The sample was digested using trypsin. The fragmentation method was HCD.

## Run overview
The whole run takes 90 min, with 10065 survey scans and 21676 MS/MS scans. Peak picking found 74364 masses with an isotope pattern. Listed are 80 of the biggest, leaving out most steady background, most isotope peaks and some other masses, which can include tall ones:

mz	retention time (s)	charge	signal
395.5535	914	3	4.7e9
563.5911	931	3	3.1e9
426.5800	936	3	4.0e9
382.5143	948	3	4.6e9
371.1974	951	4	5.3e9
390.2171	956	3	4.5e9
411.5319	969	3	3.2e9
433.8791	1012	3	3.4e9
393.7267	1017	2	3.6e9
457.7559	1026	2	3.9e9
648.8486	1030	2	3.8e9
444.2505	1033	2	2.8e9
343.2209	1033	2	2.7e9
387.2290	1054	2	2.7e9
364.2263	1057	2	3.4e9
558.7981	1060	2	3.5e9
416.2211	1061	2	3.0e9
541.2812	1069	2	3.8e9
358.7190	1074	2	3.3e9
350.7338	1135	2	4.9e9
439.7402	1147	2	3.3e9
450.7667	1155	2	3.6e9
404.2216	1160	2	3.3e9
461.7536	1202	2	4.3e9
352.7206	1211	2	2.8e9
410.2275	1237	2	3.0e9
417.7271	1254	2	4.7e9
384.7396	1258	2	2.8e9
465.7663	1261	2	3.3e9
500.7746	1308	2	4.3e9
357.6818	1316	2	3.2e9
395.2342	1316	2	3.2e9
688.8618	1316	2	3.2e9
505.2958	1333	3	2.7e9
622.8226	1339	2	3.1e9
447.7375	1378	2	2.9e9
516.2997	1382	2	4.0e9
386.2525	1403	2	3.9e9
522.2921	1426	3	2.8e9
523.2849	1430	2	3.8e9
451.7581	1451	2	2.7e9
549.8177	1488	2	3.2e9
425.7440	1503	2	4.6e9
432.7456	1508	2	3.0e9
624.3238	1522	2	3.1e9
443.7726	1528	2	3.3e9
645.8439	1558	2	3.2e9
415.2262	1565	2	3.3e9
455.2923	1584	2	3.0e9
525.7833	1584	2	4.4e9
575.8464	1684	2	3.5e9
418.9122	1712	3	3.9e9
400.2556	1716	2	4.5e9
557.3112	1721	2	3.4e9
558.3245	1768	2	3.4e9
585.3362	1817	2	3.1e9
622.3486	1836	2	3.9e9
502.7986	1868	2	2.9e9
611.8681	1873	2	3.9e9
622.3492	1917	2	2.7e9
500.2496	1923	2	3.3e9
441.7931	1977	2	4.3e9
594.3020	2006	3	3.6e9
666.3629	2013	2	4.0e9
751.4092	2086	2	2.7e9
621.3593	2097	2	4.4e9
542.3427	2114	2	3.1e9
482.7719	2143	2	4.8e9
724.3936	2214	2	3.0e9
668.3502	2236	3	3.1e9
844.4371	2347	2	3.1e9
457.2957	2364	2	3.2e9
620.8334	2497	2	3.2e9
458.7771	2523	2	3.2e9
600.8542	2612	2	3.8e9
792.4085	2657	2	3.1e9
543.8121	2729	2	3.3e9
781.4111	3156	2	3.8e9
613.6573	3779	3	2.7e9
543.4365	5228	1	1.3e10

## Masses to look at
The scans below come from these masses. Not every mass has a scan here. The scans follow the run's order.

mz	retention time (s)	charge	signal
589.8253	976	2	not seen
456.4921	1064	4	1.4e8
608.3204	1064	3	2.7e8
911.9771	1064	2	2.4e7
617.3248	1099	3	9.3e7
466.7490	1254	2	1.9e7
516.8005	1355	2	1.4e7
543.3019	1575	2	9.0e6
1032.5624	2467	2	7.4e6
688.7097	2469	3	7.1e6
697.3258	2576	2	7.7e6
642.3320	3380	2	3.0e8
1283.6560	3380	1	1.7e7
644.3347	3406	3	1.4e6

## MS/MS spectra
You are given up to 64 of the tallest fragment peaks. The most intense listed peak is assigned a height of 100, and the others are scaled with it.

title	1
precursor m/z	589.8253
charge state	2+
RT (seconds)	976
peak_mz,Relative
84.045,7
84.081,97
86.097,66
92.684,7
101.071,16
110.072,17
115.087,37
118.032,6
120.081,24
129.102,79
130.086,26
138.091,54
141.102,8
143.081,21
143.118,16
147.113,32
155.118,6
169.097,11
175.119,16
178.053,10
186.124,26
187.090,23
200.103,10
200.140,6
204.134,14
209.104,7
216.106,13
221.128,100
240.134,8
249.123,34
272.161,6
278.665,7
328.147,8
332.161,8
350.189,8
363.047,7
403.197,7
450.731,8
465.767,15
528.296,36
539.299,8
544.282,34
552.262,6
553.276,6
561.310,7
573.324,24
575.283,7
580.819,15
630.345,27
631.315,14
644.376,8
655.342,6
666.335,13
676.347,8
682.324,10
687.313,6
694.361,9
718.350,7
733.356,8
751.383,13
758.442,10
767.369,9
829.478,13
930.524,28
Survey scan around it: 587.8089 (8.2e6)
Peaks accounted for: 147.113 (y1+ +K) | 573.324 (y5+) | 758.442 (y6+ +K[Carbamidomethyl]) | 829.478 (y7+ +A) | 930.524 (y8+ +T) | 465.767 (y8++) | 539.299 (y9++ +F) | 249.123 (b2+ +TF) | 129.102 (y1-H2O+) | 130.086 (y1-NH3+) | 332.161 (b3-H2O+) | 403.197 (b4-H2O+) | 221.128 (a2+) | 580.819 (p-H2O++) | 84.045 (immonium E-H2O) | 84.081 (immonium K-NH3) | 120.081 (immonium F)
Putative peptide: TFTAK[Carbamidomethyl]PETVK
Confidence in the match: 45%
Other contenders: TFTAKPE[Carbamidomethyl]TVK - 25%; something unlisted - 30%
Localization is not certain.

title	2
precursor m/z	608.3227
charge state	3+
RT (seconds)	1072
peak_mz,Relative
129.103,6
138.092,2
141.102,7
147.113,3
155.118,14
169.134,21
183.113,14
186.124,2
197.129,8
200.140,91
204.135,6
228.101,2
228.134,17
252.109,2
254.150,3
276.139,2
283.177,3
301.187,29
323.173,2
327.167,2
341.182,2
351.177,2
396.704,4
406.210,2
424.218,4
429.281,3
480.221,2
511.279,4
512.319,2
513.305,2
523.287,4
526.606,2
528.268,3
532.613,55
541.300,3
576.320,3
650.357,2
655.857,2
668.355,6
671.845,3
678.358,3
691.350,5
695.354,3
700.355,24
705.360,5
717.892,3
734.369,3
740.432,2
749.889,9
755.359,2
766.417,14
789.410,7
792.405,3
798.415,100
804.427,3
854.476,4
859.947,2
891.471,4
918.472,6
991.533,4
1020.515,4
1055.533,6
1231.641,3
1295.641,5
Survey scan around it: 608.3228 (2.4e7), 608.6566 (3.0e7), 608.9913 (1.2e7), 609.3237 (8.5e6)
Peaks accounted for: 147.113 (y1+ +K) | 204.135 (y2+ +G) | 301.187 (y3+ +P) | 429.281 (y4+ +K) | 576.320 (y5+ +M[Oxidation]) | 705.360 (y6+ +E) | 804.427 (y7+ +V) | 918.472 (y8+ +N) | 1055.533 (y9+ +H) | 528.268 (y9++) | 671.845 (y12++ +STV) | 700.355 (y13++ +G) | 749.889 (y14++ +V) | 798.415 (y15++ +P) | 532.613 (y15+++) | 228.134 (b2+ +NI) | 129.103 (y1-H2O+) | 186.124 (y2-H2O+) | 283.177 (y3-H2O+) | 512.319 (y5-CH4SO+) | 740.432 (y7-CH4SO+) | 854.476 (y8-CH4SO+) | 991.533 (y9-CH4SO+) | 668.355 (y13-CH4SO++) | 691.350 (y13-H2O++) | 717.892 (y14-CH4SO++) | 766.417 (y15-CH4SO++) | 789.410 (y15-H2O++) | 200.140 (a2+) | 169.134 (int. PV-CO) | 197.129 (int. PV) | 252.109 (int. HN) | 254.150 (int. PVG) | 276.139 (int. M[Oxidation]K) | 341.182 (int. PVGS) | 351.177 (int. VHN) | 480.221 (int. HNVE) | 541.300 (int. PVGSTV)
Putative peptide: NIPVGSTVHNVEM[Oxidation]KPGK
Confidence in the match: 99%
Other contenders: -

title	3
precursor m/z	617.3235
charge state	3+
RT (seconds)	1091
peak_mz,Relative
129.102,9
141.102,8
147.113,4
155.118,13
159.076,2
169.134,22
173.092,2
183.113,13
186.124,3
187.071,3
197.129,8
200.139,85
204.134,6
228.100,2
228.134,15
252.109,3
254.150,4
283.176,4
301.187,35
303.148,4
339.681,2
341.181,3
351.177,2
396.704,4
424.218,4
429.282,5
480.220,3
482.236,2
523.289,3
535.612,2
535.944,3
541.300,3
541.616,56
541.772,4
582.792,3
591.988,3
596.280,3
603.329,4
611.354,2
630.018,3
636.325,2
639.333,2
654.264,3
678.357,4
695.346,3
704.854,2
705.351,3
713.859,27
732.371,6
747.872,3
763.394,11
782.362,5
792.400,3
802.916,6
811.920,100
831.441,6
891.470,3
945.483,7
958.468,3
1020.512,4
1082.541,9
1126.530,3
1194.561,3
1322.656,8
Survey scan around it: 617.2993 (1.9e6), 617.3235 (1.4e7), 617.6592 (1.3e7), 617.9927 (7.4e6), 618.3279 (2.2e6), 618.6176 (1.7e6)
Relative to scan 2, this peptide measures about 27.00 Da heavier. Shared peaks include that scan's b2+, y1+, y2+ and y3+. Shifted by that mass: scan 2's y5+ to 603.329, y6+ to 732.371, y7+ to 831.441, y8+ to 945.483, y9+ to 1082.541.
Peaks accounted for: 147.113 (y1+ +K) | 204.134 (y2+ +G) | 301.187 (y3+ +P) | 603.329 (y5+ +MK[Carbamyl]) | 732.371 (y6+ +E) | 831.441 (y7+ +V) | 945.483 (y8+ +N) | 1082.541 (y9+ +H) | 541.772 (y9++) | 713.859 (y13++) | 763.394 (y14++ +V) | 811.920 (y15++ +P) | 541.616 (y15+++) | 228.134 (b2+ +NI) | 129.102 (y1-H2O+) | 186.124 (y2-H2O+) | 283.176 (y3-H2O+) | 582.792 (y10-NH3++) | 704.854 (y13-H2O++) | 705.351 (y13-NH3++) | 802.916 (y15-H2O++) | 200.139 (a2+) | 169.134 (int. PV-CO) | 197.129 (int. PV) | 252.109 (int. HN) | 254.150 (int. PVG) | 303.148 (int. MK[Carbamyl]) | 341.181 (int. PVGS) | 351.177 (int. VHN) | 480.220 (int. HNVE) | 541.300 (int. PVGSTV)
Putative peptide: NIPVGSTVHNVEMK[Carbamyl]PGK
Confidence in the match: 60%
Other contenders: something unlisted - 40%

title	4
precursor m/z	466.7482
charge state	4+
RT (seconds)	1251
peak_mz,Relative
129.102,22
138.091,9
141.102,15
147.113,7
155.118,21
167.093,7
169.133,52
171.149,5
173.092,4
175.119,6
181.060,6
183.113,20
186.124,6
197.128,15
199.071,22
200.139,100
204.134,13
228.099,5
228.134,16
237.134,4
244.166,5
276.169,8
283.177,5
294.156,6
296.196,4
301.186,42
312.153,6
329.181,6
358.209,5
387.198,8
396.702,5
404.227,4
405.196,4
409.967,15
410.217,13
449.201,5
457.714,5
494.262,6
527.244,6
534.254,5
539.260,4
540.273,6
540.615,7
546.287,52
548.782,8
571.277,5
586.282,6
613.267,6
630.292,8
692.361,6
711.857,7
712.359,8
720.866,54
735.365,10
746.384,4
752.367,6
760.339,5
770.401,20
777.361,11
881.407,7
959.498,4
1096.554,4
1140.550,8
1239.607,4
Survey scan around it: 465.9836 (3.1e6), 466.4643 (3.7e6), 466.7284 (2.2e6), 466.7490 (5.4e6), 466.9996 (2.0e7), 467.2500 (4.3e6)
Peaks accounted for: 147.113 (y1+ +K) | 204.134 (y2+ +G) | 301.186 (y3+ +P) | 746.384 (y6+ +EM[Carbamidomethyl]K) | 959.498 (y8+ +NV) | 1096.554 (y9+ +H) | 548.782 (y9++) | 692.361 (y12++ +STV) | 720.866 (y13++ +G) | 770.401 (y14++ +V) | 546.287 (y15+++ +P) | 409.967 (y15++++) | 228.134 (b2+ +NI) | 129.102 (y1-H2O+) | 186.124 (y2-H2O+) | 283.177 (y3-H2O+) | 540.273 (y9-NH3++) | 711.857 (y13-H2O++) | 712.359 (y13-NH3++) | 200.139 (a2+) | 169.133 (int. PV-CO) | 197.128 (int. PV) | 237.134 (int. VH) | 410.217 (y15++++ 13C)
Putative peptide: NIPVGSTVHNVEM[Carbamidomethyl]KPGK
Confidence in the match: 30%
Other contenders: NIPVGSTVHNVEMK[Carbamidomethyl]PGK - 25%; NIPVGSTVHNVE[Carbamidomethyl]MKPGK - 15%; something unlisted - 30%
Localization is not certain.

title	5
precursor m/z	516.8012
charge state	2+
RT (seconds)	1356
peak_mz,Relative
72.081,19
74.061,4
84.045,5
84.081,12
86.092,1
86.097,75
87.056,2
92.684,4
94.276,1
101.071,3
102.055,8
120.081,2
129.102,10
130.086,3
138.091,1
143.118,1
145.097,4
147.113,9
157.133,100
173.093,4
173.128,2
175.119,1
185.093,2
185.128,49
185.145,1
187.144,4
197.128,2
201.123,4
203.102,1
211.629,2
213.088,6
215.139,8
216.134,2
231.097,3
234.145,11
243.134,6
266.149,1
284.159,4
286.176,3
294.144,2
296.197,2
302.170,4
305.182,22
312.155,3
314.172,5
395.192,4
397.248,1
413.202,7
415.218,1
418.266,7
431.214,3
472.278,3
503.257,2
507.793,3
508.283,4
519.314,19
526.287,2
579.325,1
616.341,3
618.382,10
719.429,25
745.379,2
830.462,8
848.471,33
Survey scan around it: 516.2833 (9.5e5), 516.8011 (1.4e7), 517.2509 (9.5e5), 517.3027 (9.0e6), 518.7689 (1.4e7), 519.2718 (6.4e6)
Peaks accounted for: 147.113 (y1+ +K) | 234.145 (y2+ +S) | 305.182 (y3+ +A) | 418.266 (y4+ +I) | 519.314 (y5+ +T) | 618.382 (y6+ +V) | 719.429 (y7+ +T) | 848.471 (y8+ +E) | 185.128 (b2+ +AL) | 314.172 (b3+ +E) | 415.218 (b4+ +T) | 129.102 (y1-H2O+) | 130.086 (y1-NH3+) | 216.134 (y2-H2O+) | 830.462 (y8-H2O+) | 472.278 (y9-H2O++) | 157.133 (a2+) | 286.176 (a3+) | 507.793 (p-H2O++) | 508.283 (p-NH3++) | 173.128 (int. TV-CO) | 187.144 (int. TI-CO) | 197.128 (int. TI-H2O) | 201.123 (int. TV) | 203.102 (int. ET-CO) | 213.088 (int. ET-H2O) | 215.139 (int. TI) | 231.097 (int. ET) | 243.134 (int. LE) | 284.159 (int. TVT-H2O) | 302.170 (int. TVT) | 431.214 (int. ETVT) | 72.081 (immonium V) | 74.061 (immonium T) | 84.045 (immonium E-H2O) | 84.081 (immonium K-NH3) | 86.097 (immonium L/I) | 102.055 (immonium E)
Putative peptide: ALETVTIASK
Confidence in the match: 99%
Other contenders: -

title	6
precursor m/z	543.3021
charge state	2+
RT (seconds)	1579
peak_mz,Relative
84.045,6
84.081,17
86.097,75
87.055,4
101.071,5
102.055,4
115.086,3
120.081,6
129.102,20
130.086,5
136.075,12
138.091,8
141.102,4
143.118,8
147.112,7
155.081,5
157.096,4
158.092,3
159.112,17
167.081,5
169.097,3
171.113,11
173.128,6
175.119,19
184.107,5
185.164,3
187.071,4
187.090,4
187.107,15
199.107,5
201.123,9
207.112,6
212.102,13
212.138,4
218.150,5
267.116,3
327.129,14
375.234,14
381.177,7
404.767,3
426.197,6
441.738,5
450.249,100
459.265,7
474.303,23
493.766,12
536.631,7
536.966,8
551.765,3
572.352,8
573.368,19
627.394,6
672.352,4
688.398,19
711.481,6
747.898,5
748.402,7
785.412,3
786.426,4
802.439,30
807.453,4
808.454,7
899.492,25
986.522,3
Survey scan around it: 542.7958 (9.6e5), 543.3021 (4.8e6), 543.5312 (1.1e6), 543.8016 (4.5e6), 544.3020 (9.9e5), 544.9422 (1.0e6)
Peaks accounted for: 175.119 (y1+ +R) | 375.234 (y3+ +SI) | 474.303 (y4+ +V) | 573.368 (y5+ +V) | 688.398 (y6+ +D) | 802.439 (y7+ +N) | 899.492 (y8+ +P) | 450.249 (y8++) | 986.522 (y9+ +S) | 493.766 (y9++) | 187.107 (b2+ +VS) | 158.092 (y1-NH3+) | 785.412 (y7-NH3+) | 441.738 (y8-NH3++) | 169.097 (b2-H2O+) | 381.177 (b4-NH3+) | 159.112 (a2+) | 173.128 (int. SI-CO) | 184.107 (int. PN-CO) | 201.123 (int. SI) | 212.102 (int. PN) | 327.129 (int. PND) | 426.197 (int. PNDV) | 86.097 (immonium L/I) | 87.055 (immonium N)
Putative peptide: VSPNDVVSIR
Confidence in the match: 99%
Other contenders: -

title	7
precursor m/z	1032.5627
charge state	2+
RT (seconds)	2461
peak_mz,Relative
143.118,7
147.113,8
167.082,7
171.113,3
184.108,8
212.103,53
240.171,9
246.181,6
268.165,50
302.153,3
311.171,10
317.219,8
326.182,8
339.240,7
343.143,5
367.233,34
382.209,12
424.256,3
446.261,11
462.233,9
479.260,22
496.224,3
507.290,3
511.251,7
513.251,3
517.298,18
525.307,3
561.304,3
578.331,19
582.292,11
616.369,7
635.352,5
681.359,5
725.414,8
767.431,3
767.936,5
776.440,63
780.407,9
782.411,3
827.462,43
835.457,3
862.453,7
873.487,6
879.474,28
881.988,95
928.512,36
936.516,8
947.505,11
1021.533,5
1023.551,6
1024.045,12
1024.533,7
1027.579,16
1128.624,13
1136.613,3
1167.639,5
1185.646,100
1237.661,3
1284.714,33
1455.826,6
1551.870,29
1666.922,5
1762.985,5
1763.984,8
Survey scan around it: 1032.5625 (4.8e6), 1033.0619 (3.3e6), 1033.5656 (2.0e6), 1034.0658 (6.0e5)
Peaks accounted for: 147.113 (y1+ +K) | 246.181 (y2+ +V) | 317.219 (y3+ +A) | 446.261 (y4+ +E) | 517.298 (y5+ +A) | 616.369 (y6+ +V) | 827.462 (y8+ +PN) | 928.512 (y9+ +T) | 1027.579 (y10+ +V) | 1128.624 (y11+ +T) | 1185.646 (y12+ +G) | 1284.714 (y13+ +V) | 1551.870 (y15+ +PK[Acetyl]) | 776.440 (y15++) | 1762.985 (y17+ +PN) | 881.988 (y17++) | 947.505 (y18++ +M) | 171.113 (b2+ +GL) | 302.153 (b3+ +M) | 513.251 (b5+ +PN) | 780.407 (b7+ +PK[Acetyl]) | 879.474 (b8+ +V) | 1136.613 (b11+ +GTV) | 1237.661 (b12+ +T) | 1167.639 (y12-H2O+) | 767.431 (y15-H2O++) | 496.224 (b5-NH3+) | 862.453 (b8-NH3+) | 143.118 (a2+) | 1023.551 (p-H2O++) | 1024.045 (p-NH3++) | 184.108 (int. PN-CO) | 212.103 (int. PN) | 240.171 (int. PK[Acetyl]-CO) | 268.165 (int. PK[Acetyl]) | 311.171 (int. PNV) | 343.143 (int. MPN) | 367.233 (int. PK[Acetyl]V) | 382.209 (int. NPK[Acetyl]) | 424.256 (int. PK[Acetyl]VG) | 479.260 (int. PNPK[Acetyl]) | 511.251 (int. PNVAE) | 525.307 (int. PK[Acetyl]VGT) | 578.331 (int. PNPK[Acetyl]V) | 582.292 (int. PNVAEA) | 635.352 (int. PNPK[Acetyl]VG) | 767.936 (y15-H2O++ 13C) | 1763.984 (y17+ 13C)
Putative peptide: GLMPNPK[Acetyl]VGTVTPNVAEAVK
Confidence in the match: 90%
Other contenders: -

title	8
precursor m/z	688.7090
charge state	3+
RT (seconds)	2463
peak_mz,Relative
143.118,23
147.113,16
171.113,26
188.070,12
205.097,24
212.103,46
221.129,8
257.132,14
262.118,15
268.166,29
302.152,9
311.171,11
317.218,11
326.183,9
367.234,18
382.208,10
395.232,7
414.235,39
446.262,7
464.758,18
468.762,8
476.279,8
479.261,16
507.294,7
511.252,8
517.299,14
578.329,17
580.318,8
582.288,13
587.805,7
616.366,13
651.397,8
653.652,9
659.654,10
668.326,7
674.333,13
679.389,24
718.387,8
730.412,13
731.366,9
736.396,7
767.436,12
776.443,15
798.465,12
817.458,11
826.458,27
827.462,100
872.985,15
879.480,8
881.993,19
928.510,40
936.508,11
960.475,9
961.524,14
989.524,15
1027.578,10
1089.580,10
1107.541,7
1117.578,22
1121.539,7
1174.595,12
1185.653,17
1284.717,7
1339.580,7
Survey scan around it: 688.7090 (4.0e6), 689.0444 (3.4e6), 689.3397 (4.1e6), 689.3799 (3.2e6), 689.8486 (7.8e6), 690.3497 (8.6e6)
The same neutral mass as scan 7, at another charge and at about the same time. Shared peaks include scan 7's y6+, y8+, y9+, y10+, y12+, y13+, y15++ and y17++.
Peaks accounted for: 147.113 (y1+ +K) | 317.218 (y3+ +AV) | 446.262 (y4+ +E) | 517.299 (y5+ +A) | 616.366 (y6+ +V) | 730.412 (y7+ +N) | 827.462 (y8+ +P) | 414.235 (y8++) | 928.510 (y9+ +T) | 464.758 (y9++) | 1027.578 (y10+ +V) | 1185.653 (y12+ +GT) | 1284.717 (y13+ +V) | 776.443 (y15++ +PK[Acetyl]) | 881.993 (y17++ +PN) | 171.113 (b2+ +GL) | 302.152 (b3+ +M) | 879.480 (b8+) | 767.436 (y15-H2O++) | 872.985 (y17-H2O++) | 143.118 (a2+) | 212.103 (int. PN) | 268.166 (int. PK[Acetyl]) | 311.171 (int. PNV) | 367.234 (int. PK[Acetyl]V) | 382.208 (int. NPK[Acetyl]) | 479.261 (int. PNPK[Acetyl]) | 511.252 (int. PNVAE) | 578.329 (int. PNPK[Acetyl]V) | 582.288 (int. PNVAEA)
Putative peptide: GLMPNPK[Acetyl]VGTVTPNVAEAVK
Confidence in the match: 90%
Other contenders: -

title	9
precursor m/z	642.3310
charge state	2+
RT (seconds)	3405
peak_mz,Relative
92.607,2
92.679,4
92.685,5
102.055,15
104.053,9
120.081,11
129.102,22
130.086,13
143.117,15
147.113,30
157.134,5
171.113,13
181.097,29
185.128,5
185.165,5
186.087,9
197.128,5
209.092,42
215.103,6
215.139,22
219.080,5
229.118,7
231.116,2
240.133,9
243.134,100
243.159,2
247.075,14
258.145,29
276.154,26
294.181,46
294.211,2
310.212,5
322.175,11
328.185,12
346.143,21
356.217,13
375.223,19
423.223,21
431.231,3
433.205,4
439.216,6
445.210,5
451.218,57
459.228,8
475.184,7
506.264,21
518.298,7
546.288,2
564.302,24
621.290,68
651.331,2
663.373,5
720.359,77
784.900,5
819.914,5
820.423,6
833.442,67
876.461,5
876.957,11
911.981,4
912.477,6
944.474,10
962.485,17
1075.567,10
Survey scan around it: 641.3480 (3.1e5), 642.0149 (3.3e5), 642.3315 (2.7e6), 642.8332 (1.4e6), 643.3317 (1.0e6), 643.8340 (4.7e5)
Peaks accounted for: 147.113 (y1+ +K) | 276.154 (y2+ +E) | 375.223 (y3+ +V) | 506.264 (y4+ +M) | 621.290 (y5+ +D) | 720.359 (y6+ +V) | 833.442 (y7+ +L) | 962.485 (y8+ +E) | 1075.567 (y9+ +L) | 209.092 (b2+ +[Gln->pyro-Glu]-QP) | 322.175 (b3+ +L) | 451.218 (b4+ +E) | 564.302 (b5+ +L) | 663.373 (b6+ +V) | 129.102 (y1-H2O+) | 130.086 (y1-NH3+) | 258.145 (y2-H2O+) | 944.474 (y8-H2O+) | 433.205 (b4-H2O+) | 546.288 (b5-H2O+) | 181.097 (a2+) | 294.181 (a3+) | 423.223 (a4+) | 215.103 (int. VD) | 215.139 (int. LE-CO) | 219.080 (int. DM-CO) | 229.118 (int. VE) | 231.116 (int. MV) | 243.134 (int. LE) | 247.075 (int. DM) | 328.185 (int. LVD) | 346.143 (int. VDM) | 356.217 (int. LEL) | 445.210 (int. VDMV) | 459.228 (int. LVDM) | 475.184 (int. DMVE) | 102.055 (immonium E) | 104.053 (immonium M)
Putative peptide: [Gln->pyro-Glu]-QPLELVDMVEK
Confidence in the match: 99%
Other contenders: -

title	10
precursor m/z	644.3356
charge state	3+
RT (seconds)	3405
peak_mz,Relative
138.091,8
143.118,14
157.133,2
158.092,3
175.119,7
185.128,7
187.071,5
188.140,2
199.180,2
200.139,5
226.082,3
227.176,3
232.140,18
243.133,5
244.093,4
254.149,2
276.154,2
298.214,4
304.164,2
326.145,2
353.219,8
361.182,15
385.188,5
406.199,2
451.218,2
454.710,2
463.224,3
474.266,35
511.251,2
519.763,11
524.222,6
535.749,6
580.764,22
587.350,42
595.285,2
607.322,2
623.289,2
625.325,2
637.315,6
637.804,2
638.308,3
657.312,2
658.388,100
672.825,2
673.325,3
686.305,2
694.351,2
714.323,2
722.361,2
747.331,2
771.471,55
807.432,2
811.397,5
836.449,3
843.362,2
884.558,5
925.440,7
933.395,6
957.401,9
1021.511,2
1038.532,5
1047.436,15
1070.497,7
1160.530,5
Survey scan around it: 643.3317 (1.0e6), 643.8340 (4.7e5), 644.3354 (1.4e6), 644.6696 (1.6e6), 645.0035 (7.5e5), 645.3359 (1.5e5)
Peaks accounted for: 175.119 (y1+ +R) | 587.350 (y5+) | 658.388 (y6+ +A) | 771.471 (y7+ +I) | 747.331 (b6+) | 1160.530 (b9+ +LYH) | 580.764 (b9++) | 637.315 (b10++ +I) | 672.825 (b11++ +A) | 158.092 (y1-NH3+) | 843.362 (b7-NH3+) | 157.133 (int. AL-CO) | 185.128 (int. AL) | 673.325 (b11++ 13C)
Putative peptide: [Carbamidomethyl]-RSC[Carbamidomethyl]QSALYHIAEALVR
Confidence in the match: 25%
Other contenders: RSC[Carbamidomethyl]QSALYH[Carbamidomethyl]IAEALVR - 5%; something unlisted - 70%
Localization is not certain.

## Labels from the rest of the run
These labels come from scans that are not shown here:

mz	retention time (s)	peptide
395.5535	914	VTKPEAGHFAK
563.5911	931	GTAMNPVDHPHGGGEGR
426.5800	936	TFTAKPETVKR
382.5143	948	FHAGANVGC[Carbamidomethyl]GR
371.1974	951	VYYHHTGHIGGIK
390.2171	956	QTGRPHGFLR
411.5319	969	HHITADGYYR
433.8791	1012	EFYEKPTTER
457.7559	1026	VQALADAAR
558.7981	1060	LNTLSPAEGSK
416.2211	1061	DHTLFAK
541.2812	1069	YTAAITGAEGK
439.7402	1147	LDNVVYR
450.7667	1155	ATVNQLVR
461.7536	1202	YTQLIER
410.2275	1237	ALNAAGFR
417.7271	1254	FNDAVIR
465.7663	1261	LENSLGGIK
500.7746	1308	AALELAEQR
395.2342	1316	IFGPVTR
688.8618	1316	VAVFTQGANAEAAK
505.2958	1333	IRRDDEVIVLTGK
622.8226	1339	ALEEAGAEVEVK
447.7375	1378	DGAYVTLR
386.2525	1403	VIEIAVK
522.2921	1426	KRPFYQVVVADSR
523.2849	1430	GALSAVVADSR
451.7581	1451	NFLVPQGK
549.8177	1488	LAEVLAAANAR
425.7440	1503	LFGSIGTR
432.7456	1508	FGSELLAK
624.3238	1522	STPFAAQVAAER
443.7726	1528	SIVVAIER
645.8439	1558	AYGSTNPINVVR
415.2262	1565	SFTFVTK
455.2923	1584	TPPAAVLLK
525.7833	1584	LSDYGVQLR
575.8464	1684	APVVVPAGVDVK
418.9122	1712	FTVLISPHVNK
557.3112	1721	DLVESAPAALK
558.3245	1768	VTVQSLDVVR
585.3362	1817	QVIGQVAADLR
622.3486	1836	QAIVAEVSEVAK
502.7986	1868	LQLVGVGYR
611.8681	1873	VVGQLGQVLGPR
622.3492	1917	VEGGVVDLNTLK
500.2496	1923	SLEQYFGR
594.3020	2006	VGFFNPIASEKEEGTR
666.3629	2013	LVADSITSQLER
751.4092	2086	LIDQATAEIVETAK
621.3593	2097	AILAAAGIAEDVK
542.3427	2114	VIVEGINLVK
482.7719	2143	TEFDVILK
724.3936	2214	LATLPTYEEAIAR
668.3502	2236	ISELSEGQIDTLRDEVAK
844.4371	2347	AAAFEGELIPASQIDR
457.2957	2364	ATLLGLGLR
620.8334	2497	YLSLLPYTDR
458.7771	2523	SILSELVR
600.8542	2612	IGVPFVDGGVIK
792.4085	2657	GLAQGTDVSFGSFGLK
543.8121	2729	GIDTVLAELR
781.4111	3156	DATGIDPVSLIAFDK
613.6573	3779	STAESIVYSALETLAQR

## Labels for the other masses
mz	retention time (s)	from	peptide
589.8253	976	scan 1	TFTAK[Carbamidomethyl]PETVK (only a guess)
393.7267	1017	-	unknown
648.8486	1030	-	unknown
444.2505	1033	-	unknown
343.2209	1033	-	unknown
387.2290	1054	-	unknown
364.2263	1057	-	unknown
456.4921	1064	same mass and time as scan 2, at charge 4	NIPVGSTVHNVEM[Oxidation]KPGK
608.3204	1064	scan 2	NIPVGSTVHNVEM[Oxidation]KPGK
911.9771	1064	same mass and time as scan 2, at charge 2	NIPVGSTVHNVEM[Oxidation]KPGK
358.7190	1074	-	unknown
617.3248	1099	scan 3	NIPVGSTVHNVEMK[Carbamyl]PGK (uncertain)
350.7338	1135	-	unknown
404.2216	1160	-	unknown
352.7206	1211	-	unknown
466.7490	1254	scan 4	NIPVGSTVHNVEM[Carbamidomethyl]KPGK (only a guess)
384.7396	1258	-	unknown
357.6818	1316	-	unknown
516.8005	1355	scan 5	ALETVTIASK
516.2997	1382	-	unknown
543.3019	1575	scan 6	VSPNDVVSIR
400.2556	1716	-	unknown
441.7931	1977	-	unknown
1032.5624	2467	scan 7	GLMPNPK[Acetyl]VGTVTPNVAEAVK
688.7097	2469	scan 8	GLMPNPK[Acetyl]VGTVTPNVAEAVK
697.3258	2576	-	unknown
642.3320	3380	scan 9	[Gln->pyro-Glu]-QPLELVDMVEK
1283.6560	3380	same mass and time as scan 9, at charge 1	[Gln->pyro-Glu]-QPLELVDMVEK
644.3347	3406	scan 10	[Carbamidomethyl]-RSC[Carbamidomethyl]QSALYHIAEALVR (only a guess)
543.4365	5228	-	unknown